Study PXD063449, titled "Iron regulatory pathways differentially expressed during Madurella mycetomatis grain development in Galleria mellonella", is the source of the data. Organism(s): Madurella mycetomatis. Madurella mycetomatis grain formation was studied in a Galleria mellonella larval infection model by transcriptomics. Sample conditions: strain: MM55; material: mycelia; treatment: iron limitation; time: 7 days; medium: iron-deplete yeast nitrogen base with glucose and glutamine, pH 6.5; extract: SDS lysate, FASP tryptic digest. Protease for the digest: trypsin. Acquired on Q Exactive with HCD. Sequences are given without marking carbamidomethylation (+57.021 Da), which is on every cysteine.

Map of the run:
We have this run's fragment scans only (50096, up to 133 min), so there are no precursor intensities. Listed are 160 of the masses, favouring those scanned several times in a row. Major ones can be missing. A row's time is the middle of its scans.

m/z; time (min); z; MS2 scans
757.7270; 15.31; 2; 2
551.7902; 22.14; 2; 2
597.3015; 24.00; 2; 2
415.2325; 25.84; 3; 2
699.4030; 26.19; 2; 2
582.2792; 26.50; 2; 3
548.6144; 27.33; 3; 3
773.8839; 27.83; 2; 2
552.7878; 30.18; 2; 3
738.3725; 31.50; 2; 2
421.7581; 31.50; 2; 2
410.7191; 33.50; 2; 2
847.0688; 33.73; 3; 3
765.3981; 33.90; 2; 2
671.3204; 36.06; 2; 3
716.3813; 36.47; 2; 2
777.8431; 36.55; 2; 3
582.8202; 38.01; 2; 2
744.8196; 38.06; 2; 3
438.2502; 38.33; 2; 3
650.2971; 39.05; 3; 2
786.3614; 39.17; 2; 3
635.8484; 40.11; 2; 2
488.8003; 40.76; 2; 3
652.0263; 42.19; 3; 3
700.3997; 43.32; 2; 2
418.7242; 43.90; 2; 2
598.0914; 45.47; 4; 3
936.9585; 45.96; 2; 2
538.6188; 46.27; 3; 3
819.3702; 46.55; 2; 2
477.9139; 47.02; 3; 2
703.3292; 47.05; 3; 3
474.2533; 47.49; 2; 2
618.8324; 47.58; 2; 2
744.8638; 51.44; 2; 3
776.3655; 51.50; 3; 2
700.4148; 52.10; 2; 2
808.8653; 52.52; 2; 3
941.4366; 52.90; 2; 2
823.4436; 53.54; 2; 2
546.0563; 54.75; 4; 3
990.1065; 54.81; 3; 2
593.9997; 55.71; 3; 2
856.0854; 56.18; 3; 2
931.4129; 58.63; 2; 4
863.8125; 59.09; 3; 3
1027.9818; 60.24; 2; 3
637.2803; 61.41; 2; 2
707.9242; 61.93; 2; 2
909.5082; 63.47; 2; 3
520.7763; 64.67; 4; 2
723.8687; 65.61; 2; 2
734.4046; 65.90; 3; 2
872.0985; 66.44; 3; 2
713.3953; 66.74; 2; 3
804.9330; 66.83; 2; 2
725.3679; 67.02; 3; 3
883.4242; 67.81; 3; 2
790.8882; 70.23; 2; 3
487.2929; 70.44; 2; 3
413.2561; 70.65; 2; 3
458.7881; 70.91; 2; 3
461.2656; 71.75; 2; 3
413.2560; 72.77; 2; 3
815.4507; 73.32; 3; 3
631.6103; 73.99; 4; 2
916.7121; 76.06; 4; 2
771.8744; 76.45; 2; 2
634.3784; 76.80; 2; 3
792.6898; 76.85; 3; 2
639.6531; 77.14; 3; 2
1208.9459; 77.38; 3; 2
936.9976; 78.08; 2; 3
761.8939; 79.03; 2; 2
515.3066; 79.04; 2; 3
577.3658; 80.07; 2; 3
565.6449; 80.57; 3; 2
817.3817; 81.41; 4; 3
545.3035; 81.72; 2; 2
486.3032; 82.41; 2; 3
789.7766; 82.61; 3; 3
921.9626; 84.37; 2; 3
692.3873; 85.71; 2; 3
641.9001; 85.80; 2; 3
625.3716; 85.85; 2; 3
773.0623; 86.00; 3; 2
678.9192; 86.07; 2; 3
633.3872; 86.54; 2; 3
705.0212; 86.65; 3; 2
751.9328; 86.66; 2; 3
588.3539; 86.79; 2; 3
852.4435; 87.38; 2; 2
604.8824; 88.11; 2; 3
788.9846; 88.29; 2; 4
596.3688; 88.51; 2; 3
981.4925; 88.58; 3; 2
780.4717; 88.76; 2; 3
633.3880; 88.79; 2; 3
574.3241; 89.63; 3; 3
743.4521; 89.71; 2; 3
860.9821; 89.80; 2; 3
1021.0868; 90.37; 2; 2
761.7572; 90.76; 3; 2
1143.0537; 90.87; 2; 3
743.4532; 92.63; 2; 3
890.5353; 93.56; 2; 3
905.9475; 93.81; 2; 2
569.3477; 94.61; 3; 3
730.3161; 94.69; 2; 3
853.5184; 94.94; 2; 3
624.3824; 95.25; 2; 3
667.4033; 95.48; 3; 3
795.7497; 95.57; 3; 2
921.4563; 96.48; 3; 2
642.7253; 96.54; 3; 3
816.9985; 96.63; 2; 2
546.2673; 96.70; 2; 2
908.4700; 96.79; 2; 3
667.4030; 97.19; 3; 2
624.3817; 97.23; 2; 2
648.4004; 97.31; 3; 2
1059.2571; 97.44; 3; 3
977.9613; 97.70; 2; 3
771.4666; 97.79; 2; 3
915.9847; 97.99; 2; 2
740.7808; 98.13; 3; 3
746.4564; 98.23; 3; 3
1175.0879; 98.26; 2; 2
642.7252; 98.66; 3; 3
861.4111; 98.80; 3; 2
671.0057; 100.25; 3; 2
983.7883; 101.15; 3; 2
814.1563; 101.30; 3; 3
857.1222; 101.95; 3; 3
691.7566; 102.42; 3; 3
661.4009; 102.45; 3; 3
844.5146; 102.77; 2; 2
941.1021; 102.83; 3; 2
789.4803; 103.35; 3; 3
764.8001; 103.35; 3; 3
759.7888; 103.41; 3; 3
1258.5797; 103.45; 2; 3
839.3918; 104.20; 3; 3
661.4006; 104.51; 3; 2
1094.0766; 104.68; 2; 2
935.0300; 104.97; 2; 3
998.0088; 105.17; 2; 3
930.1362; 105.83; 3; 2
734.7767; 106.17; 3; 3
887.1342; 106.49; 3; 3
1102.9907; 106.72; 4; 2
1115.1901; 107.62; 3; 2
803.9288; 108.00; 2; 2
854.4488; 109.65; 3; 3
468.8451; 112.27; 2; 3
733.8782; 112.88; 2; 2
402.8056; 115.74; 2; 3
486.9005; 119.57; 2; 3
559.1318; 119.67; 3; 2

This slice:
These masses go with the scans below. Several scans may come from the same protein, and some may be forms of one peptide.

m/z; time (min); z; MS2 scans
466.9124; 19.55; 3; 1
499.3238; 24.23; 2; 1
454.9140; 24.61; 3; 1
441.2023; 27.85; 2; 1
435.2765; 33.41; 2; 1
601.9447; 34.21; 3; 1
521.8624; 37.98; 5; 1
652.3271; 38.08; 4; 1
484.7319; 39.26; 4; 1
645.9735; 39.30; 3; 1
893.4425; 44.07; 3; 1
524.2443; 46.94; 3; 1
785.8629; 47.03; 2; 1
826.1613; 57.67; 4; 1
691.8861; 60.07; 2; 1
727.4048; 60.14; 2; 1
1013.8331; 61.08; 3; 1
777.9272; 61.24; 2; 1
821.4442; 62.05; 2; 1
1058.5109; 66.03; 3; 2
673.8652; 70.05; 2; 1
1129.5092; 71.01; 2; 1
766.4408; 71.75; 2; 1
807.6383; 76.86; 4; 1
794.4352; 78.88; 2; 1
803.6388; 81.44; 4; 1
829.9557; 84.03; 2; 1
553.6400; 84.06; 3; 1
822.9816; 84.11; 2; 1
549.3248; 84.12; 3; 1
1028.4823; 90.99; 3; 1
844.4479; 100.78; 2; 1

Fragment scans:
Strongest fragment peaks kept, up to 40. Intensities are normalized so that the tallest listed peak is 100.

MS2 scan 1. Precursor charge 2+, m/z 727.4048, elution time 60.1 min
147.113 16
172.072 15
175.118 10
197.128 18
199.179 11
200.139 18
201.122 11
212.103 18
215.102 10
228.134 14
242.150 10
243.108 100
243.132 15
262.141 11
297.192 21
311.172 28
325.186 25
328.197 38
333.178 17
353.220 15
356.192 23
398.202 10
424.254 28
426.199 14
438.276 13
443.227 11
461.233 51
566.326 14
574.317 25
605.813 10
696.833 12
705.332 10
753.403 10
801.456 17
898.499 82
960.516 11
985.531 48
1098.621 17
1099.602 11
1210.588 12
Sequence: AGNLLSPGGLLGAADK, probability 0.99
Protein: glutamine--fructose-6-phosphate transaminase (isomerizing) (MMYC01_206303, A0A175VXW8)
Matched peaks: 147.113 -> y1; 172.072 -> internal-GN; 200.139 -> internal-NL-28; 201.122 -> internal-LS; 212.103 -> internal-PGG; 228.134 -> internal-NL; 242.150 -> internal-LGA; 243.108 -> b3; 262.141 -> y2; 325.186 -> internal-PGGL; 328.197 -> a4; 333.178 -> y3; 356.192 -> b4; 443.227 -> y5-18; 461.233 -> y5; 574.317 -> y6; 801.456 -> y9; 898.499 -> y10; 985.531 -> y11; 1098.621 -> y12

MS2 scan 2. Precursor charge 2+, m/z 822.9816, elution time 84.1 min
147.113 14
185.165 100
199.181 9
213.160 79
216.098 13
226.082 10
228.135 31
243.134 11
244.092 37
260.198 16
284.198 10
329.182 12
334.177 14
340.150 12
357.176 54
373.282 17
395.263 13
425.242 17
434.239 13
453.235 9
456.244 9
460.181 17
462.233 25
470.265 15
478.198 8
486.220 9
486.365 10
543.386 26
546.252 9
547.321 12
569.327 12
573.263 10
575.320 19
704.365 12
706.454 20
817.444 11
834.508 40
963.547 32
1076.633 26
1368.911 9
Sequence: LVINELEGAYGLLIK, probability 0.99
Protein: glutamine--fructose-6-phosphate transaminase (isomerizing) (MMYC01_206303, A0A175VXW8)
Matched peaks: 147.113 -> y1; 185.165 -> a2; 213.160 -> b2; 216.098 -> internal-NE-28; 226.082 -> internal-NE-18; 228.135 -> internal-IN; 243.134 -> internal-EL; 244.092 -> internal-NE; 260.198 -> y2; 284.198 -> internal-GLL; 334.177 -> internal-YGL; 357.176 -> internal-INE; 373.282 -> y3; 456.244 -> internal-VINE; 486.220 -> internal-NELE; 486.365 -> y4; 543.386 -> y5; 569.327 -> b5; 706.454 -> y6; 834.508 -> y8; 963.547 -> y9; 1076.633 -> y10

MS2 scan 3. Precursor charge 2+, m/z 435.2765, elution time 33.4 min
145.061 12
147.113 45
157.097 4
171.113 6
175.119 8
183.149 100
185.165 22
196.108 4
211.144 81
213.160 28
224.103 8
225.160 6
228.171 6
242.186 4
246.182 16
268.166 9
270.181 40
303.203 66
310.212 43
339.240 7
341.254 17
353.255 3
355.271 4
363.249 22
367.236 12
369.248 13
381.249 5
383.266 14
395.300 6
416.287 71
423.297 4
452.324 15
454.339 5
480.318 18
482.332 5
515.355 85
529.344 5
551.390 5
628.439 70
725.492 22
Sequence: GSPLVIGVK, probability 0.99
Protein: glutamine--fructose-6-phosphate transaminase (isomerizing) (MMYC01_206303, A0A175VXW8)
Matched peaks: 145.061 -> b2; 147.113 -> y1; 157.097 -> internal-GV; 171.113 -> internal-IG; 183.149 -> internal-PL-28; 185.165 -> internal-LV-28; 211.144 -> internal-PL; 213.160 -> internal-LV; 224.103 -> b3-18; 228.171 -> y2-18; 246.182 -> y2; 270.181 -> internal-VIG; 303.203 -> y3; 310.212 -> internal-PLV; 363.249 -> y7^2; 369.248 -> internal-VIGV; 383.266 -> internal-LVIG; 416.287 -> y4; 423.297 -> internal-PLVI; 480.318 -> internal-PLVIG; 515.355 -> y5; 628.439 -> y6; 725.492 -> y7

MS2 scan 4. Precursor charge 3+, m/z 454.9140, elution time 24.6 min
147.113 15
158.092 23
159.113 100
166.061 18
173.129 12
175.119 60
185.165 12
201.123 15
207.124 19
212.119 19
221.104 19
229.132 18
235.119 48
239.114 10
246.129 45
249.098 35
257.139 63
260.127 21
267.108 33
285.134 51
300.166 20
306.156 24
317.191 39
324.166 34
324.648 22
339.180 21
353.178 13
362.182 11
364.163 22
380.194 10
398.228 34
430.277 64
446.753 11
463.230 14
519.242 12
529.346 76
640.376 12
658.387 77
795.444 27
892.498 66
Sequence: SVHFPHEVIAAR, probability 0.99
Protein: glutamine--fructose-6-phosphate transaminase (isomerizing) (MMYC01_206303, A0A175VXW8)
Matched peaks: 158.092 -> y1-17; 159.113 -> a2; 175.119 -> y1; 207.124 -> internal-PH-28; 229.132 -> y2-17; 235.119 -> internal-PH; 239.114 -> internal-HE-28; 249.098 -> internal-HE-18; 257.139 -> internal-HF-28; 267.108 -> internal-HE; 285.134 -> internal-HF; 300.166 -> y3-17; 306.156 -> b3-18; 317.191 -> y3; 324.166 -> b3; 353.178 -> b6^2; 364.163 -> internal-PHE; 398.228 -> y7^2; 430.277 -> y4; 446.753 -> y8^2; 463.230 -> internal-PHEV; 519.242 -> internal-HFPH; 529.346 -> y5; 640.376 -> y6-18; 658.387 -> y6; 795.444 -> y7; 892.498 -> y8

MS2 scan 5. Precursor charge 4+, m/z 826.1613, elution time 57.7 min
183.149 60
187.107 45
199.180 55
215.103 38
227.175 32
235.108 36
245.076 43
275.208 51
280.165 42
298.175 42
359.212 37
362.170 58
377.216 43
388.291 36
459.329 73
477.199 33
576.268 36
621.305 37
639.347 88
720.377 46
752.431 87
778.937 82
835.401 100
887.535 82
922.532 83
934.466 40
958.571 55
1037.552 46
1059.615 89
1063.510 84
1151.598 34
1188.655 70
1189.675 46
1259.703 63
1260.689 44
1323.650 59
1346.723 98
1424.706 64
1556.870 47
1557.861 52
Sequence: MKVDFVDVEYADENSPLSAETASQNVALKK isolated at M+3, probability 0.98
Protein: glutamine--fructose-6-phosphate transaminase (isomerizing) (MMYC01_206303, A0A175VXW8)
Matched peaks: 187.107 -> internal-VD-28; 215.103 -> internal-VD; 235.108 -> internal-YA; 245.076 -> internal-DE; 275.208 -> y2; 280.165 -> internal-SPL-18; 298.175 -> internal-SPL; 359.212 -> b3; 362.170 -> internal-VDF; 388.291 -> y3; 459.329 -> y4; 477.199 -> internal-DFVD; 621.305 -> b5; 720.377 -> b6; 778.937 -> y15^2; 835.401 -> b7; 887.535 -> y8; 934.466 -> b8; 958.571 -> y9; 1059.615 -> y10; 1063.510 -> b9; 1188.655 -> y11; 1259.703 -> y12; 1346.723 -> y13; 1556.870 -> y15; 1557.861 -> y15 iso1

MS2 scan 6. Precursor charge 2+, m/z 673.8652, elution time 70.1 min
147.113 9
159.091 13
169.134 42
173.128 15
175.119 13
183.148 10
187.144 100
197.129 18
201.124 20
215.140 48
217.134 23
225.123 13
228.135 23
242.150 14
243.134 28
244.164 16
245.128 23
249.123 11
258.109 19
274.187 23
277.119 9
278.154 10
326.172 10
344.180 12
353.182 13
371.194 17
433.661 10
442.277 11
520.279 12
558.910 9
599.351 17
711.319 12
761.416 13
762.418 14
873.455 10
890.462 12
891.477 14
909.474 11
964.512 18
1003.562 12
Sequence: TLELELQEIMK, probability 0.99
Protein: glutamine--fructose-6-phosphate transaminase (isomerizing) (MMYC01_206303, A0A175VXW8)
Matched peaks: 147.113 -> y1; 187.144 -> a2; 197.129 -> b2-18; 215.140 -> b2; 278.154 -> y2; 326.172 -> b3-18; 344.180 -> b3; 353.182 -> internal-ELQ-18; 371.194 -> internal-ELQ; 520.279 -> y4; 761.416 -> y6; 873.455 -> y7-17; 890.462 -> y7; 1003.562 -> y8

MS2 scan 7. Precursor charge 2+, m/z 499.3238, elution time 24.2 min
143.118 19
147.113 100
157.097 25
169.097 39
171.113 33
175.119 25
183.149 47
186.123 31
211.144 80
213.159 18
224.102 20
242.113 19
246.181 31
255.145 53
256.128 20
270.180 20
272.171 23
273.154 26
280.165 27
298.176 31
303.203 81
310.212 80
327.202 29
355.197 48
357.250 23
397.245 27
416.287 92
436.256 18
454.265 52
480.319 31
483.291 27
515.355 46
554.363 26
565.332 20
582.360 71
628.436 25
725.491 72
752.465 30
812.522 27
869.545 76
Relative to scan 3, the neutral mass is about 128.09 Da heavier. Recurring here: scan 3's y1, y2, y3, y4, y5, y6 and y7. Shifted by that mass: that scan's b2 to 273.154 (b3 here).
Sequence: KGSPLVIGVK, probability 0.99
Protein: glutamine--fructose-6-phosphate transaminase (isomerizing) (MMYC01_206303, A0A175VXW8)
Matched peaks: 143.118 -> internal-IG-28; 147.113 -> y1; 157.097 -> internal-GV; 169.097 -> b2-17; 171.113 -> internal-IG; 183.149 -> internal-PL-28; 186.123 -> b2; 211.144 -> internal-PL; 213.159 -> internal-LV; 224.102 -> internal-GSP-18; 242.113 -> internal-GSP; 246.181 -> y2; 255.145 -> b3-18; 256.128 -> b3-17; 270.180 -> internal-VIG; 273.154 -> b3; 280.165 -> internal-SPL-18; 298.176 -> internal-SPL; 303.203 -> y3; 310.212 -> internal-PLV; 355.197 -> internal-GSPL; 397.245 -> internal-SPLV; 416.287 -> y4; 480.319 -> internal-PLVIG; 483.291 -> b5; 515.355 -> y5; 554.363 -> a6; 565.332 -> b6-17; 582.360 -> b6; 628.436 -> y6; 725.491 -> y7; 752.465 -> b8; 812.522 -> y8; 869.545 -> y9

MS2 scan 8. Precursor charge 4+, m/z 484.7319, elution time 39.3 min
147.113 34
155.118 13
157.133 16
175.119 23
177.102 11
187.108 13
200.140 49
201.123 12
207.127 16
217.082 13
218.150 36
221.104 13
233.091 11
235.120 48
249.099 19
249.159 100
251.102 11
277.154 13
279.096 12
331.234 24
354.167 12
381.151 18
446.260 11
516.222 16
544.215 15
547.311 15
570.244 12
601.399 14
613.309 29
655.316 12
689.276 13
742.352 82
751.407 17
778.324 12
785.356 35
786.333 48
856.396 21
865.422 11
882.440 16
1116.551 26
Sequence: YIYDQHPHMGFTDLAK, probability 0.99
Protein: glutamine--fructose-6-phosphate transaminase (isomerizing) (MMYC01_206303, A0A175VXW8)
Matched peaks: 147.113 -> y1; 200.140 -> y2-18; 201.123 -> y2-17; 218.150 -> y2; 249.159 -> a2; 277.154 -> b2; 331.234 -> y3; 381.151 -> internal-DQH; 446.260 -> y4; 544.215 -> internal-YDQH; 547.311 -> y5; 882.440 -> y8; 1116.551 -> y10

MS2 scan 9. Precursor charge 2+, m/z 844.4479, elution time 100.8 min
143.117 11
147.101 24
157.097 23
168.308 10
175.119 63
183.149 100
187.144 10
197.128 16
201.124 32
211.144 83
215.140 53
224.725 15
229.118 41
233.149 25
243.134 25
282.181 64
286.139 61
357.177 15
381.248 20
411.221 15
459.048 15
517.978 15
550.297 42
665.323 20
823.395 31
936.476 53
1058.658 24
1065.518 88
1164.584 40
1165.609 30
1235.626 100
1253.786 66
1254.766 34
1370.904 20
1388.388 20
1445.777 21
Sequence: EIPIAVELASDFLDR, probability 0.99
Protein: glutamine--fructose-6-phosphate transaminase (isomerizing) (MMYC01_206303, A0A175VXW8)
Matched peaks: 175.119 -> y1; 183.149 -> internal-IP-28; 201.124 -> internal-VE-28; 211.144 -> internal-IP; 215.140 -> a2; 229.118 -> internal-VE; 243.134 -> b2; 282.181 -> internal-PIA; 381.248 -> internal-PIAV; 550.297 -> y4; 665.323 -> y5; 823.395 -> y7; 936.476 -> y8; 1065.518 -> y9; 1164.584 -> y10; 1235.626 -> y11

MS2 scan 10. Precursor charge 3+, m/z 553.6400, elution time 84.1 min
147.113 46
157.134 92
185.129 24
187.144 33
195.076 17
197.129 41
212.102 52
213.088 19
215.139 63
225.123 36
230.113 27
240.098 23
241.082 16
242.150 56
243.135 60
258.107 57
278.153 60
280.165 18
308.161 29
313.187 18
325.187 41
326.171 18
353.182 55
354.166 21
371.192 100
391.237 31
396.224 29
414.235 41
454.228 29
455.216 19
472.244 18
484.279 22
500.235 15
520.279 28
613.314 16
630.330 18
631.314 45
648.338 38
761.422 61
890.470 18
Compared with scan 6, the neutral mass is about 312.18 Da heavier. Shared peaks include that scan's y1, y2, y4, y6 and y7.
Sequence: AIQTLELELQEIMK, probability 0.99
Protein: glutamine--fructose-6-phosphate transaminase (isomerizing) (MMYC01_206303, A0A175VXW8)
Matched peaks: 147.113 -> y1; 157.134 -> a2; 185.129 -> b2; 278.153 -> y2; 313.187 -> b3; 353.182 -> internal-ELQ-18; 371.192 -> internal-ELQ; 391.237 -> y3; 396.224 -> b4-18; 414.235 -> b4; 484.279 -> internal-LELQ; 500.235 -> internal-ELQE; 520.279 -> y4; 630.330 -> y5-18; 631.314 -> y5-17; 648.338 -> y5; 761.422 -> y6; 890.470 -> y7

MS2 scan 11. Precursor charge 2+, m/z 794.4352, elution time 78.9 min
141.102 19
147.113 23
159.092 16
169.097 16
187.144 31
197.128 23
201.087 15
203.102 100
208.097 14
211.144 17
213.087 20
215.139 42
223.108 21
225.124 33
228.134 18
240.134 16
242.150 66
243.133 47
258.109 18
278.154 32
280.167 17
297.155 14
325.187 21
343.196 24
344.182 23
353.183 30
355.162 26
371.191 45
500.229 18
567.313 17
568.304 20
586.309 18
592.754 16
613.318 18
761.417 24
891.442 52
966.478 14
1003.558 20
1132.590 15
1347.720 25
Compared with scan 10, this peptide measures about 71.04 Da lighter. The peaks in common include that scan's y1, y2 and y6. Shifted by that mass: that scan's b3 to 242.150 (b2 here), b4 to 343.196 (b3 here).
Sequence: IQTLELELQEIMK, probability 0.99
Protein: glutamine--fructose-6-phosphate transaminase (isomerizing) (MMYC01_206303, A0A175VXW8)
Matched peaks: 147.113 -> y1; 225.124 -> b2-17; 242.150 -> b2; 278.154 -> y2; 325.187 -> b3-18; 343.196 -> b3; 344.182 -> internal-TLE; 353.183 -> internal-ELQ-18; 371.191 -> internal-ELQ; 567.313 -> b5-18; 568.304 -> b5-17; 761.417 -> y6; 1003.558 -> y8; 1132.590 -> y9

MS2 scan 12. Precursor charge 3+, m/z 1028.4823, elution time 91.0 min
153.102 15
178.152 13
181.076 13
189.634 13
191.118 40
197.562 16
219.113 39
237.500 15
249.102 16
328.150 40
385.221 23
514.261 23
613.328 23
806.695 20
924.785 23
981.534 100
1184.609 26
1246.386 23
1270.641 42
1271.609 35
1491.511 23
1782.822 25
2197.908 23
Sequence: AFMTDDGLPMPTEFFLSSDPSAIVEHTK, probability 0.60
Protein: glutamine--fructose-6-phosphate transaminase (isomerizing) (MMYC01_206303, A0A175VXW8), if the peptide is right
Matched peaks: 191.118 -> a2; 219.113 -> b2; 328.150 -> internal-PTE; 385.221 -> y3; 514.261 -> y4; 613.328 -> y5; 981.534 -> y9; 1270.641 -> y12

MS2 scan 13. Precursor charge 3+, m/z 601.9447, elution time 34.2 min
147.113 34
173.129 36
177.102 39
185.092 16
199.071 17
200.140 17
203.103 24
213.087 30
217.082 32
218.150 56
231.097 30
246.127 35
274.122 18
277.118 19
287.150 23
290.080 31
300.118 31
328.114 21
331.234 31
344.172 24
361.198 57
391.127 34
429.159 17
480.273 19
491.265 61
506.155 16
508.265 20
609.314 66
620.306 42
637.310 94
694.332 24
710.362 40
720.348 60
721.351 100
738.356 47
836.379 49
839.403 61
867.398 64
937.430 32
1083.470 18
Sequence: GFRFETETDTECIAK, probability 0.99
Protein: glutamine--fructose-6-phosphate transaminase (isomerizing) (MMYC01_206303, A0A175VXW8)
Matched peaks: 147.113 -> y1; 177.102 -> a2; 199.071 -> internal-TD-18; 200.140 -> y2-18; 203.103 -> internal-ET-28; 213.087 -> internal-ET-18; 217.082 -> internal-TD; 218.150 -> y2; 231.097 -> internal-ET; 246.127 -> b4-17^2; 274.122 -> internal-CI; 277.118 -> internal-FE; 290.080 -> internal-EC; 331.234 -> y3; 344.172 -> b3-17; 361.198 -> b3; 391.127 -> internal-TEC; 480.273 -> a4; 491.265 -> y4; 506.155 -> internal-DTEC; 508.265 -> b4; 609.314 -> a5; 620.306 -> y5; 637.310 -> b5; 710.362 -> a6; 720.348 -> b6-18; 721.351 -> y6; 738.356 -> b6; 836.379 -> y7; 839.403 -> a7; 867.398 -> b7; 937.430 -> y8; 1083.470 -> b9

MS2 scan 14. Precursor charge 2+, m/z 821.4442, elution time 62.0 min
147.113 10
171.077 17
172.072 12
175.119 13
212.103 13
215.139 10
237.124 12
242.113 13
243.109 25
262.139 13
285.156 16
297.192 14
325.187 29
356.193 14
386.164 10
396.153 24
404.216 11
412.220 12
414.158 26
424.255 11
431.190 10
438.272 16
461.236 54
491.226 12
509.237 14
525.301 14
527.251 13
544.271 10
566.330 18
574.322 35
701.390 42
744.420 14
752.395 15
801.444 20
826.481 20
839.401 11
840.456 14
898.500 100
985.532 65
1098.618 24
Compared with scan 1, the neutral mass is about 188.08 Da heavier. Shared peaks include that scan's y1, y2, y5, y6, y9, y10, y11 and y12. Moved by the same mass: that scan's b3 to 431.190 (b5 here), b4 to 544.271 (b6 here).
Sequence: STAGNLLSPGGLLGAADK, probability 0.99
Protein: glutamine--fructose-6-phosphate transaminase (isomerizing) (MMYC01_206303, A0A175VXW8)
Matched peaks: 147.113 -> y1; 171.077 -> b2-18; 172.072 -> internal-GN; 212.103 -> internal-PGG; 242.113 -> b3-18; 243.109 -> internal-AGN; 262.139 -> y2; 285.156 -> internal-GNL; 325.187 -> internal-PGGL; 356.193 -> internal-AGNL; 404.216 -> y4; 414.158 -> b5-17; 431.190 -> b5; 438.272 -> internal-PGGLL; 461.236 -> y5; 527.251 -> b6-17; 544.271 -> b6; 574.322 -> y6; 744.420 -> y8; 801.444 -> y9; 898.500 -> y10; 985.532 -> y11; 1098.618 -> y12

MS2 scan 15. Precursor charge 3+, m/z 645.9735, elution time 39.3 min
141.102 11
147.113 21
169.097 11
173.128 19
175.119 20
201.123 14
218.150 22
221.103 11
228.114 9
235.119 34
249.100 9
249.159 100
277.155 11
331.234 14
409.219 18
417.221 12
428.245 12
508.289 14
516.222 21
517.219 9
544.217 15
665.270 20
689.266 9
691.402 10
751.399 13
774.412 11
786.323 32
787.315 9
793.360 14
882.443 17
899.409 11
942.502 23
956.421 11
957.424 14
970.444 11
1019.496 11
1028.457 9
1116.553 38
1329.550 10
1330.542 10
The same neutral mass as scan 8, at another charge and at about the same time. Recurring here: that scan's b2, y1, y2, y3, y8 and y10.
Sequence: YIYDQHPHMGFTDLAK, probability 0.99
Protein: glutamine--fructose-6-phosphate transaminase (isomerizing) (MMYC01_206303, A0A175VXW8)
Matched peaks: 147.113 -> y1; 201.123 -> y2-17; 218.150 -> y2; 235.119 -> internal-HP; 249.159 -> a2; 277.155 -> b2; 331.234 -> y3; 544.217 -> internal-YDQH; 751.399 -> y7; 882.443 -> y8; 899.409 -> b7-18; 1019.496 -> y9; 1116.553 -> y10

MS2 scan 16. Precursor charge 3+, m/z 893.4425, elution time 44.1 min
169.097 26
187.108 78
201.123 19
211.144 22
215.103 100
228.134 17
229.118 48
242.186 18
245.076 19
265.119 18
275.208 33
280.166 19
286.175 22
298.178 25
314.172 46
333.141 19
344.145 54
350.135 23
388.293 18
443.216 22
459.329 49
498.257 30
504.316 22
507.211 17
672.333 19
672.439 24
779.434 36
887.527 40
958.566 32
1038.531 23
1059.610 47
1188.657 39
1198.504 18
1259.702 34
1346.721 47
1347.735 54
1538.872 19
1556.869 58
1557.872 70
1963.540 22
Sequence: VDVEYADENSPLSAETASQNVALKK, probability 0.99
Protein: glutamine--fructose-6-phosphate transaminase (isomerizing) (MMYC01_206303, A0A175VXW8)
Matched peaks: 187.108 -> a2; 201.123 -> internal-LS; 211.144 -> internal-PL; 215.103 -> b2; 229.118 -> internal-VE; 242.186 -> internal-LK; 245.076 -> internal-DE; 275.208 -> y2; 280.166 -> internal-SPL-18; 286.175 -> a3; 298.178 -> internal-SPL; 314.172 -> b3; 344.145 -> internal-DVE; 350.135 -> internal-YAD; 388.293 -> y3; 443.216 -> b4; 459.329 -> y4; 498.257 -> internal-PLSAE; 507.211 -> internal-DVEY; 672.439 -> y6; 887.527 -> y8; 958.566 -> y9; 1059.610 -> y10; 1188.657 -> y11; 1259.702 -> y12; 1346.721 -> y13; 1347.735 -> y13 iso1; 1538.872 -> y15-18; 1556.869 -> y15; 1557.872 -> y15 iso1

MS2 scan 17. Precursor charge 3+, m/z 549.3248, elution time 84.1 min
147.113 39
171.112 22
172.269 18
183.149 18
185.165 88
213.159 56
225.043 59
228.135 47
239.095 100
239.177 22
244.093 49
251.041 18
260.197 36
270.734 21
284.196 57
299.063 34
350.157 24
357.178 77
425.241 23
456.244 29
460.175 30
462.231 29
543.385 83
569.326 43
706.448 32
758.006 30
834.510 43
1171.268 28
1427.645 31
Sequence: LVINELEGAYGLLIK isolated at M+1, probability 0.99
Protein: glutamine--fructose-6-phosphate transaminase (isomerizing) (MMYC01_206303, A0A175VXW8)
Matched peaks: 147.113 -> y1; 185.165 -> a2; 213.159 -> b2; 260.197 -> y2; 284.196 -> internal-GLL; 357.178 -> internal-INE; 456.244 -> internal-VINE; 543.385 -> y5; 569.326 -> b5; 706.448 -> y6; 834.510 -> y8

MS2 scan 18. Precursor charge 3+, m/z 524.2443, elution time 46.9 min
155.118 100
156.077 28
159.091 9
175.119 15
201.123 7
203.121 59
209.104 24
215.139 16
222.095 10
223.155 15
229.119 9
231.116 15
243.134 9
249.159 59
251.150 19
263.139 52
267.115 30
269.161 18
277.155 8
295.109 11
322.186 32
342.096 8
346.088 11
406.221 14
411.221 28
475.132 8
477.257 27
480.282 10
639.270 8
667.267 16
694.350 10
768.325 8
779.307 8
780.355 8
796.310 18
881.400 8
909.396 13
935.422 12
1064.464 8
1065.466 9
Sequence: VMYLEDDDIAHIH, probability 0.99
Protein: glutamine--fructose-6-phosphate transaminase (isomerizing) (MMYC01_206303, A0A175VXW8)
Matched peaks: 156.077 -> y1; 203.121 -> a2; 231.116 -> b2; 251.150 -> y2-18; 269.161 -> y2; 322.186 -> internal-IAH; 346.088 -> internal-DDD; 406.221 -> y3; 475.132 -> internal-EDDD; 477.257 -> y4; 935.422 -> y8; 1064.464 -> y9; 1065.466 -> y9 iso1

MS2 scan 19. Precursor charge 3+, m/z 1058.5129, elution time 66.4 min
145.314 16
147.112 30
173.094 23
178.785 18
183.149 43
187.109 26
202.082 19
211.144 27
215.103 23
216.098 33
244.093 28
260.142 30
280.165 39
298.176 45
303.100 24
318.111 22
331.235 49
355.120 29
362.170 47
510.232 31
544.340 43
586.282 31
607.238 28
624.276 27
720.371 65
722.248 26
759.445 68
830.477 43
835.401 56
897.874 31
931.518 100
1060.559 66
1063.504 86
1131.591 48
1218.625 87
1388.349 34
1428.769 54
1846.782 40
Sequence: MKVDFVDVEYADENSPLSAETASQNVALK isolated at M+3, probability 0.95
Protein: glutamine--fructose-6-phosphate transaminase (isomerizing) (MMYC01_206303, A0A175VXW8)
Matched peaks: 147.112 -> y1; 173.094 -> internal-TA; 183.149 -> internal-PL-28; 187.109 -> internal-VD-28; 202.082 -> internal-NS; 211.144 -> internal-PL; 215.103 -> internal-VD; 216.098 -> internal-SQ; 244.093 -> internal-EN; 260.142 -> b2; 280.165 -> internal-SPL-18; 298.176 -> internal-SPL; 331.235 -> y3; 362.170 -> internal-VDF; 544.340 -> y5; 720.371 -> b6; 759.445 -> y7; 830.477 -> y8; 835.401 -> b7; 931.518 -> y9; 1060.559 -> y10; 1063.504 -> b9; 1131.591 -> y11; 1218.625 -> y12; 1428.769 -> y14

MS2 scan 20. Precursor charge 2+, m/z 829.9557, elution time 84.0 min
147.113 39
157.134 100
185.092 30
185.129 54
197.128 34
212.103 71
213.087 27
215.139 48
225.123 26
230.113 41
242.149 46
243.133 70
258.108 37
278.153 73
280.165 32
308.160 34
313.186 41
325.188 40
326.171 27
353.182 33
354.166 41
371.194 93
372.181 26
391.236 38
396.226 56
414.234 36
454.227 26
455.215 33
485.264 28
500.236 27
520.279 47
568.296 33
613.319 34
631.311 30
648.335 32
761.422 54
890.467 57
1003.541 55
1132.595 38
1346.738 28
The same neutral mass as scan 10, at another charge and at about the same time. Recurring here: that scan's b4, y1, y2, y3, y4, y5, y6 and y7.
Sequence: AIQTLELELQEIMK, probability 0.99
Protein: glutamine--fructose-6-phosphate transaminase (isomerizing) (MMYC01_206303, A0A175VXW8)
Matched peaks: 147.113 -> y1; 157.134 -> a2; 185.129 -> b2; 197.128 -> internal-TL-18; 212.103 -> internal-QT-18; 215.139 -> internal-TL; 225.123 -> internal-LE-18; 230.113 -> internal-QT; 242.149 -> internal-IQ; 243.133 -> internal-LE; 258.108 -> internal-QE; 278.153 -> y2; 313.186 -> b3; 353.182 -> internal-ELQ-18; 371.194 -> internal-ELQ; 391.236 -> y3; 396.226 -> b4-18; 414.234 -> b4; 485.264 -> internal-LELE; 500.236 -> internal-ELQE; 520.279 -> y4; 631.311 -> y5-17; 648.335 -> y5; 761.422 -> y6; 890.467 -> y7; 1003.541 -> y8; 1132.595 -> y9

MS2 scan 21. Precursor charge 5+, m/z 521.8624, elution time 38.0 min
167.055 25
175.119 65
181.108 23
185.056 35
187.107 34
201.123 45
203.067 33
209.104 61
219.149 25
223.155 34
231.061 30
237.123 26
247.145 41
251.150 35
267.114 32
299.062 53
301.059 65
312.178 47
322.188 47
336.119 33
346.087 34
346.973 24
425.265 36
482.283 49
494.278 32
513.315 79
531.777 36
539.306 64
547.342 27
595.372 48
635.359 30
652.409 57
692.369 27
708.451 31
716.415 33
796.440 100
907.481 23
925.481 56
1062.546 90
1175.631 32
Sequence: KVMYLEDDDIAHIHEGSLNIHR, probability 0.99
Protein: glutamine--fructose-6-phosphate transaminase (isomerizing) (MMYC01_206303, A0A175VXW8)
Matched peaks: 175.119 -> y1; 247.145 -> y6^3; 312.178 -> y2; 322.188 -> internal-IAH; 346.087 -> internal-DDD; 425.265 -> y3; 531.777 -> y9^2; 539.306 -> y4; 635.359 -> b5; 692.369 -> y12^2; 796.440 -> y7; 907.481 -> y8-18; 925.481 -> y8; 1062.546 -> y9; 1175.631 -> y10

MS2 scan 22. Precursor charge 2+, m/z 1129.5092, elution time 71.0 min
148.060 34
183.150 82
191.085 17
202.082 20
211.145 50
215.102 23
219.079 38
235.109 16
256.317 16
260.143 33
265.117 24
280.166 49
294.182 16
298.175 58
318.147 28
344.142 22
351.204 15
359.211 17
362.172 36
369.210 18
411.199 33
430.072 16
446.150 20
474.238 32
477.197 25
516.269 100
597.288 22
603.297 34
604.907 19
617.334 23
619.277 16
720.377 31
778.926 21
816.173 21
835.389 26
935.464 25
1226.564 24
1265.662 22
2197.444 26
Sequence: MKVDFVDVEYADENSPLSAE, probability 0.90
Protein: glutamine--fructose-6-phosphate transaminase (isomerizing) (MMYC01_206303, A0A175VXW8)
Matched peaks: 148.060 -> y1; 260.143 -> b2; 280.166 -> internal-SPL-18; 298.175 -> internal-SPL; 344.142 -> internal-DVE; 359.211 -> b3; 362.172 -> internal-VDF; 369.210 -> internal-PLSA; 446.150 -> internal-DENS; 474.238 -> b4; 477.197 -> internal-DFVD; 516.269 -> y5; 603.297 -> y6; 720.377 -> b6; 835.389 -> b7; 1226.564 -> b10

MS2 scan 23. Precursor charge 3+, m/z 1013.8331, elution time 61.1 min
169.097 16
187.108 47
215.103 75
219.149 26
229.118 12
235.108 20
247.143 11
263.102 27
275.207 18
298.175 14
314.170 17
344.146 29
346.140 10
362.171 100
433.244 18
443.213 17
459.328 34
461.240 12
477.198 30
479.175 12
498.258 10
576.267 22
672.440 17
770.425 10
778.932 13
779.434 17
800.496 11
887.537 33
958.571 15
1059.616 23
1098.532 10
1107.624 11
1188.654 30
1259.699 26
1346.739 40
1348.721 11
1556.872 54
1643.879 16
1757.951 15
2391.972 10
Compared with scan 16, the neutral mass is about 361.17 Da heavier. The peaks in common include that scan's y6, y8, y9, y10, y11, y12, y13 and y15.
Sequence: VDFVDVEYADENSPLSAETASQNVALKK, probability 0.99
Protein: glutamine--fructose-6-phosphate transaminase (isomerizing) (MMYC01_206303, A0A175VXW8)
Matched peaks: 187.108 -> a2; 215.103 -> b2; 219.149 -> internal-FV-28; 229.118 -> internal-VE; 235.108 -> internal-YA; 247.143 -> internal-FV; 263.102 -> internal-DF; 275.207 -> y2; 298.175 -> internal-SPL; 314.170 -> internal-VDV; 344.146 -> internal-DVE; 362.171 -> b3; 433.244 -> a4; 443.213 -> internal-VDVE; 459.328 -> y4; 461.240 -> b4; 477.198 -> internal-DFVD; 479.175 -> internal-EYAD; 498.258 -> internal-PLSAE; 576.267 -> b5; 672.440 -> y6; 770.425 -> y15-17^2; 778.932 -> y15^2; 779.434 -> y15^2 iso1; 800.496 -> y7; 887.537 -> y8; 958.571 -> y9; 1059.616 -> y10; 1188.654 -> y11; 1259.699 -> y12; 1346.739 -> y13; 1556.872 -> y15; 1643.879 -> y16; 1757.951 -> y17

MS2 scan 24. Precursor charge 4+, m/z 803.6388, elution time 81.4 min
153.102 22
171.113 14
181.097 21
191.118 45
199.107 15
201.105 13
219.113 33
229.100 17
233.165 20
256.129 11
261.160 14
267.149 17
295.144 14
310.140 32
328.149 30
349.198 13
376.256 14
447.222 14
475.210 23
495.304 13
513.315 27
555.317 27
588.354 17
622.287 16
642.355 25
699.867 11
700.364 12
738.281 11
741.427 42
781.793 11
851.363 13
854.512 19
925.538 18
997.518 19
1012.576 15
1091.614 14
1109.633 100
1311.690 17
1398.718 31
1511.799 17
Sequence: AFMTDDGLPMPTEFFLSSDPSAIVEHTKK, probability 0.99
Protein: glutamine--fructose-6-phosphate transaminase (isomerizing) (MMYC01_206303, A0A175VXW8)
Matched peaks: 171.113 -> internal-GL; 181.097 -> internal-PT-18; 191.118 -> a2; 199.107 -> internal-PT; 201.105 -> b2-18; 219.113 -> b2; 229.100 -> internal-PM; 233.165 -> internal-FL-28; 256.129 -> internal-PSA; 261.160 -> internal-FL; 267.149 -> internal-FF-28; 295.144 -> internal-FF; 310.140 -> internal-PTE-18; 328.149 -> internal-PTE; 376.256 -> y3; 495.304 -> y4-18; 513.315 -> y4; 555.317 -> y10^2; 622.287 -> internal-PTEFF; 642.355 -> y5; 699.867 -> y13^2; 700.364 -> y13^2 iso1; 738.281 -> b7; 741.427 -> y6; 851.363 -> b8; 854.512 -> y7; 925.538 -> y8; 1012.576 -> y9; 1091.614 -> y10-18; 1109.633 -> y10; 1311.690 -> y12; 1398.718 -> y13; 1511.799 -> y14

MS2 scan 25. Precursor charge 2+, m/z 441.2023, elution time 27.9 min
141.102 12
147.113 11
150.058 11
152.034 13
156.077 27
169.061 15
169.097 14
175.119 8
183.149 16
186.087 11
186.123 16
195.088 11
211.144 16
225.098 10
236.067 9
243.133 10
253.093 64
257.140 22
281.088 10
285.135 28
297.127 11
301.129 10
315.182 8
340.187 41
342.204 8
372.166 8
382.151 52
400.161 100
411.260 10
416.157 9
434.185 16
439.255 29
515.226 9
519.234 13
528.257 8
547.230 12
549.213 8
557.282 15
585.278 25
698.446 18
Sequence: GKFDHFM, probability 0.80
Protein: glutamine--fructose-6-phosphate transaminase (isomerizing) (MMYC01_206303, A0A175VXW8), if the peptide is right
Matched peaks: 150.058 -> y1; 169.097 -> b2-17; 186.123 -> b2; 297.127 -> y2; 315.182 -> b3-18; 434.185 -> y3; 549.213 -> y4; 557.282 -> a5; 585.278 -> b5

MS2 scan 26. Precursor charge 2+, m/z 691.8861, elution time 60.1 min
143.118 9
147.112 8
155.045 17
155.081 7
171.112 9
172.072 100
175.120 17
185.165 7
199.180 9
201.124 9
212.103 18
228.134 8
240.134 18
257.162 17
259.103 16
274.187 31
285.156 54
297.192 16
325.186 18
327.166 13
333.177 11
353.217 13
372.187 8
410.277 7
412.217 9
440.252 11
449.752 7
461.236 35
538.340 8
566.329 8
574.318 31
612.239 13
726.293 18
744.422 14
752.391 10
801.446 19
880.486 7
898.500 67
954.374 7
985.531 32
Compared with scan 1, this peptide measures about 71.04 Da lighter. Shared peaks include that scan's y1, y3, y5, y6, y9, y10 and y11. Shifted by that mass: scan 1's b3 to 172.072 (b2 here), b4 to 285.156 (b3 here).
Sequence: GNLLSPGGLLGAADK, probability 0.99
Protein: glutamine--fructose-6-phosphate transaminase (isomerizing) (MMYC01_206303, A0A175VXW8)
Matched peaks: 143.118 -> internal-GL-28; 147.112 -> y1; 155.045 -> b2-17; 155.081 -> internal-PG; 171.112 -> internal-GL; 172.072 -> b2; 201.124 -> internal-LS; 212.103 -> internal-PGG; 228.134 -> internal-NL; 257.162 -> a3; 285.156 -> b3; 325.186 -> internal-PGGL; 333.177 -> y3; 449.752 -> y10^2; 461.236 -> y5; 574.318 -> y6; 744.422 -> y8; 801.446 -> y9; 880.486 -> y10-18; 898.500 -> y10; 985.531 -> y11

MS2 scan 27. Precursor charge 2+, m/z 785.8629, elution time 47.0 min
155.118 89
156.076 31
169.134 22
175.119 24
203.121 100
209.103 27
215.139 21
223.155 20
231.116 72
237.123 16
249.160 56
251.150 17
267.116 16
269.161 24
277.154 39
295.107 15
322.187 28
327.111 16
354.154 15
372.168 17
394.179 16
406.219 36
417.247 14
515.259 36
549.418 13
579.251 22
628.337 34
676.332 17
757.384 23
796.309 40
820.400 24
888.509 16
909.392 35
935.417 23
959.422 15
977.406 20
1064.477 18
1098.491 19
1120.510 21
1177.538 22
Same neutral mass as scan 18, at another charge and at about the same time. Shared peaks include scan 18's b2, y1, y2, y3, y8 and y9.
Sequence: VMYLEDDDIAHIH, probability 0.99
Protein: glutamine--fructose-6-phosphate transaminase (isomerizing) (MMYC01_206303, A0A175VXW8)
Matched peaks: 156.076 -> y1; 203.121 -> a2; 231.116 -> b2; 251.150 -> y2-18; 269.161 -> y2; 322.187 -> internal-IAH; 394.179 -> b3; 406.219 -> y3; 820.400 -> y7; 935.417 -> y8; 1064.477 -> y9; 1177.538 -> y10

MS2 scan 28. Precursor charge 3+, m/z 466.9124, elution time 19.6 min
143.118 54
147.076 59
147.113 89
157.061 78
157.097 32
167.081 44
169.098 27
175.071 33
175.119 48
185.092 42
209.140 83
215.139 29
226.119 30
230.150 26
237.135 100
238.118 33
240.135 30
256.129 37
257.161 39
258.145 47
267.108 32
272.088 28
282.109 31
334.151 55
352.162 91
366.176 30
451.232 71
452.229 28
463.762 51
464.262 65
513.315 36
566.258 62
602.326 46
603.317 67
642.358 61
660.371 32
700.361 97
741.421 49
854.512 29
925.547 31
Relative to scan 24, the neutral mass is about 1812.81 Da lighter. Recurring here: that scan's y4, y5, y6, y7 and y8.
Sequence: SSDPSAIVEHTKK, probability 0.99
Protein: glutamine--fructose-6-phosphate transaminase (isomerizing) (MMYC01_206303, A0A175VXW8)
Matched peaks: 147.076 -> a2; 147.113 -> y1; 157.061 -> b2-18; 175.071 -> b2; 238.118 -> internal-PSA-18; 256.129 -> internal-PSA; 257.161 -> y4^2; 272.088 -> b3-18; 366.176 -> internal-VEH; 513.315 -> y4; 642.358 -> y5; 741.421 -> y6; 854.512 -> y7; 925.547 -> y8

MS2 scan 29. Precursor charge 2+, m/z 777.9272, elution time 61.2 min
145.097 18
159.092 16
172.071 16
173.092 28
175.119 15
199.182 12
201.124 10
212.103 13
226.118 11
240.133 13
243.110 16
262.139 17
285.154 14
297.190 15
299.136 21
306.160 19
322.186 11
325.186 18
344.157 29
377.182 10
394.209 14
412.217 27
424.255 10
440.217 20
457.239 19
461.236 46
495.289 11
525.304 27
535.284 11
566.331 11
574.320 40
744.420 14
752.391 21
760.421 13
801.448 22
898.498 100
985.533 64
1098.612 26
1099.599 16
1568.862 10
Relative to scan 14, this peptide measures about 87.03 Da lighter. The peaks in common include scan 14's y2, y5, y6, y8, y9, y10, y11 and y12. Moved by the same mass: that scan's b5 to 344.157 (b4 here), b6 to 457.239 (b5 here).
Sequence: TAGNLLSPGGLLGAADK, probability 0.99
Protein: glutamine--fructose-6-phosphate transaminase (isomerizing) (MMYC01_206303, A0A175VXW8)
Matched peaks: 145.097 -> a2; 172.071 -> internal-GN; 173.092 -> b2; 201.124 -> internal-LS; 212.103 -> b3-18; 243.110 -> internal-AGN; 262.139 -> y2; 285.154 -> internal-GNL; 299.136 -> internal-SPGG; 325.186 -> internal-PGGL; 344.157 -> b4; 440.217 -> b5-17; 457.239 -> b5; 461.236 -> y5; 495.289 -> internal-PGGLLG; 574.320 -> y6; 744.420 -> y8; 801.448 -> y9; 898.498 -> y10; 985.533 -> y11; 1098.612 -> y12

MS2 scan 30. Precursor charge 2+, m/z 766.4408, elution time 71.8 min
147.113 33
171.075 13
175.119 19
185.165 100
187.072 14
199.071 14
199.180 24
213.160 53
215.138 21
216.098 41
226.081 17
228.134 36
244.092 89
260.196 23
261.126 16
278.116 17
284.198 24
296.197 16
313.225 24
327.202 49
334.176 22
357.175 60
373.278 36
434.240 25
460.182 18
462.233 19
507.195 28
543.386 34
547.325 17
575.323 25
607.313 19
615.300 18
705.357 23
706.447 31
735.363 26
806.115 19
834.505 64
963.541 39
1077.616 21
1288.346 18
Against scan 2, this peptide measures about 113.08 Da lighter. Recurring here: scan 2's y1, y2, y3, y5, y6, y8 and y9.
Sequence: VINELEGAYGLLIK, probability 0.99
Protein: glutamine--fructose-6-phosphate transaminase (isomerizing) (MMYC01_206303, A0A175VXW8)
Matched peaks: 147.113 -> y1; 185.165 -> a2; 213.160 -> b2; 260.196 -> y2; 284.198 -> internal-GLL; 327.202 -> b3; 334.176 -> internal-YGL; 357.175 -> internal-INE; 373.278 -> y3; 543.386 -> y5; 706.447 -> y6; 834.505 -> y8; 963.541 -> y9

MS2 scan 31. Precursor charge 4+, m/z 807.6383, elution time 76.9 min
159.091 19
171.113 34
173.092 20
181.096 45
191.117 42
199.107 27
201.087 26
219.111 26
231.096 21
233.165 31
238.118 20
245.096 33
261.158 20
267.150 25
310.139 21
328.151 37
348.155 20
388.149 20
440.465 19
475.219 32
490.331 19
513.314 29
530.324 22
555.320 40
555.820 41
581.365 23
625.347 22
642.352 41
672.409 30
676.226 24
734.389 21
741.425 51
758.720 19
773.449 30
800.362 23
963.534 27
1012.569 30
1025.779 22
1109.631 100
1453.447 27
Sequence: AFMTDDGLPM[Oxidation]PTEFFLSSDPSAIVEHTKK, probability 0.30; or AFM[Oxidation]TDDGLPMPTEFFLSSDPSAIVEHTKK, probability 0.30
The site of the modification is ambiguous.
Protein: glutamine--fructose-6-phosphate transaminase (isomerizing) (MMYC01_206303, A0A175VXW8), if the peptide is right
Matched peaks (best match): 191.117 -> a2; 219.111 -> b2; 310.139 -> internal-PTE-18; 328.151 -> internal-PTE; 475.219 -> internal-PTEF; 513.314 -> y4; 555.320 -> y10^2; 555.820 -> y10^2 iso1; 642.352 -> y5; 741.425 -> y6; 1012.569 -> y9; 1109.631 -> y10

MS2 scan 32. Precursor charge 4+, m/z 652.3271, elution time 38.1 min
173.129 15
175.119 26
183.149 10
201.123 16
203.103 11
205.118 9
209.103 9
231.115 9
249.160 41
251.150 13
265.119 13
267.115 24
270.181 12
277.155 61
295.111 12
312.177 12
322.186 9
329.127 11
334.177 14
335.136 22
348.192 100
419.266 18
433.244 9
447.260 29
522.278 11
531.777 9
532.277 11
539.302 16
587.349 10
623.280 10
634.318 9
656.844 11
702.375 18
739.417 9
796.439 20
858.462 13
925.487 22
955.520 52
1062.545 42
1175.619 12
Sequence: KVMYLEDDDIAHIHEGSLNIHR isolated at M+1, probability 0.90
Protein: glutamine--fructose-6-phosphate transaminase (isomerizing) (MMYC01_206303, A0A175VXW8)
Matched peaks: 175.119 -> y1; 312.177 -> y2; 322.186 -> internal-IAH; 522.278 -> b4; 531.777 -> y9^2; 532.277 -> y9^2 iso1; 539.302 -> y4; 656.844 -> y11^2; 739.417 -> y6; 796.439 -> y7; 925.487 -> y8; 1062.545 -> y9; 1175.619 -> y10

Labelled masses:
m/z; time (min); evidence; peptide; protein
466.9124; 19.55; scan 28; SSDPSAIVEHTKK; glutamine--fructose-6-phosphate transaminase (isomerizing) (A0A175VXW8)
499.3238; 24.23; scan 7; KGSPLVIGVK; glutamine--fructose-6-phosphate transaminase (isomerizing) (A0A175VXW8)
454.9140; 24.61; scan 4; SVHFPHEVIAAR; glutamine--fructose-6-phosphate transaminase (isomerizing) (A0A175VXW8)
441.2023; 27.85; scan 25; GKFDHFM (uncertain); glutamine--fructose-6-phosphate transaminase (isomerizing) (A0A175VXW8), if the peptide is right
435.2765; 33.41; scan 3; GSPLVIGVK; glutamine--fructose-6-phosphate transaminase (isomerizing) (A0A175VXW8)
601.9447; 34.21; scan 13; GFRFETETDTECIAK; glutamine--fructose-6-phosphate transaminase (isomerizing) (A0A175VXW8)
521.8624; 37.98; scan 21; KVMYLEDDDIAHIHEGSLNIHR; glutamine--fructose-6-phosphate transaminase (isomerizing) (A0A175VXW8)
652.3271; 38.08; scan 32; KVMYLEDDDIAHIHEGSLNIHR isolated at M+1; glutamine--fructose-6-phosphate transaminase (isomerizing) (A0A175VXW8)
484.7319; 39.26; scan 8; YIYDQHPHMGFTDLAK; glutamine--fructose-6-phosphate transaminase (isomerizing) (A0A175VXW8)
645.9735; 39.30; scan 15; YIYDQHPHMGFTDLAK; glutamine--fructose-6-phosphate transaminase (isomerizing) (A0A175VXW8)
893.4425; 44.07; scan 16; VDVEYADENSPLSAETASQNVALKK; glutamine--fructose-6-phosphate transaminase (isomerizing) (A0A175VXW8)
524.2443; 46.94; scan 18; VMYLEDDDIAHIH; glutamine--fructose-6-phosphate transaminase (isomerizing) (A0A175VXW8)
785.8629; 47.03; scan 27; VMYLEDDDIAHIH; glutamine--fructose-6-phosphate transaminase (isomerizing) (A0A175VXW8)
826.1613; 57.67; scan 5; MKVDFVDVEYADENSPLSAETASQNVALKK isolated at M+3; glutamine--fructose-6-phosphate transaminase (isomerizing) (A0A175VXW8)
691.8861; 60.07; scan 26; GNLLSPGGLLGAADK; glutamine--fructose-6-phosphate transaminase (isomerizing) (A0A175VXW8)
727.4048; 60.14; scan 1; AGNLLSPGGLLGAADK; glutamine--fructose-6-phosphate transaminase (isomerizing) (A0A175VXW8)
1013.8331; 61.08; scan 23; VDFVDVEYADENSPLSAETASQNVALKK; glutamine--fructose-6-phosphate transaminase (isomerizing) (A0A175VXW8)
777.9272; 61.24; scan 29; TAGNLLSPGGLLGAADK; glutamine--fructose-6-phosphate transaminase (isomerizing) (A0A175VXW8)
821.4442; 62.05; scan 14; STAGNLLSPGGLLGAADK; glutamine--fructose-6-phosphate transaminase (isomerizing) (A0A175VXW8)
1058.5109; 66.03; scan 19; MKVDFVDVEYADENSPLSAETASQNVALK isolated at M+3; glutamine--fructose-6-phosphate transaminase (isomerizing) (A0A175VXW8)
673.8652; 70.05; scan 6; TLELELQEIMK; glutamine--fructose-6-phosphate transaminase (isomerizing) (A0A175VXW8)
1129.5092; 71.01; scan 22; MKVDFVDVEYADENSPLSAE; glutamine--fructose-6-phosphate transaminase (isomerizing) (A0A175VXW8)
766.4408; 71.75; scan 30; VINELEGAYGLLIK; glutamine--fructose-6-phosphate transaminase (isomerizing) (A0A175VXW8)
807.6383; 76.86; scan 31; AFMTDDGLPM[Oxidation]PTEFFLSSDPSAIVEHTKK (only a guess); glutamine--fructose-6-phosphate transaminase (isomerizing) (A0A175VXW8), if the peptide is right
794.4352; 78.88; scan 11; IQTLELELQEIMK; glutamine--fructose-6-phosphate transaminase (isomerizing) (A0A175VXW8)
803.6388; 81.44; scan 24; AFMTDDGLPMPTEFFLSSDPSAIVEHTKK; glutamine--fructose-6-phosphate transaminase (isomerizing) (A0A175VXW8)
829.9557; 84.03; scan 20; AIQTLELELQEIMK; glutamine--fructose-6-phosphate transaminase (isomerizing) (A0A175VXW8)
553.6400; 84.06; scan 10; AIQTLELELQEIMK; glutamine--fructose-6-phosphate transaminase (isomerizing) (A0A175VXW8)
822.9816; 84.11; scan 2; LVINELEGAYGLLIK; glutamine--fructose-6-phosphate transaminase (isomerizing) (A0A175VXW8)
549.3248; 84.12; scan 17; LVINELEGAYGLLIK isolated at M+1; glutamine--fructose-6-phosphate transaminase (isomerizing) (A0A175VXW8)
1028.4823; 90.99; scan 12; AFMTDDGLPMPTEFFLSSDPSAIVEHTK (uncertain); glutamine--fructose-6-phosphate transaminase (isomerizing) (A0A175VXW8), if the peptide is right
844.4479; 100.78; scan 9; EIPIAVELASDFLDR; glutamine--fructose-6-phosphate transaminase (isomerizing) (A0A175VXW8)

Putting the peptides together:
- Scans 1, 2, 3, 4, 5, 6, 7, 8, 9, 10, 11, 13, 14, 15, 16, 17, 18, 19, 20, 21, 22, 23, 24, 26, 27, 28, 29, 30 and 32: 24 peptides of glutamine--fructose-6-phosphate transaminase (isomerizing) (MMYC01_206303, A0A175VXW8). These scans cover residues 132-146, 150-202, 207-254, 264-313, 325-338 and 413-427 of its 702 residues. Scans 12, 25 and 31 may belong here too.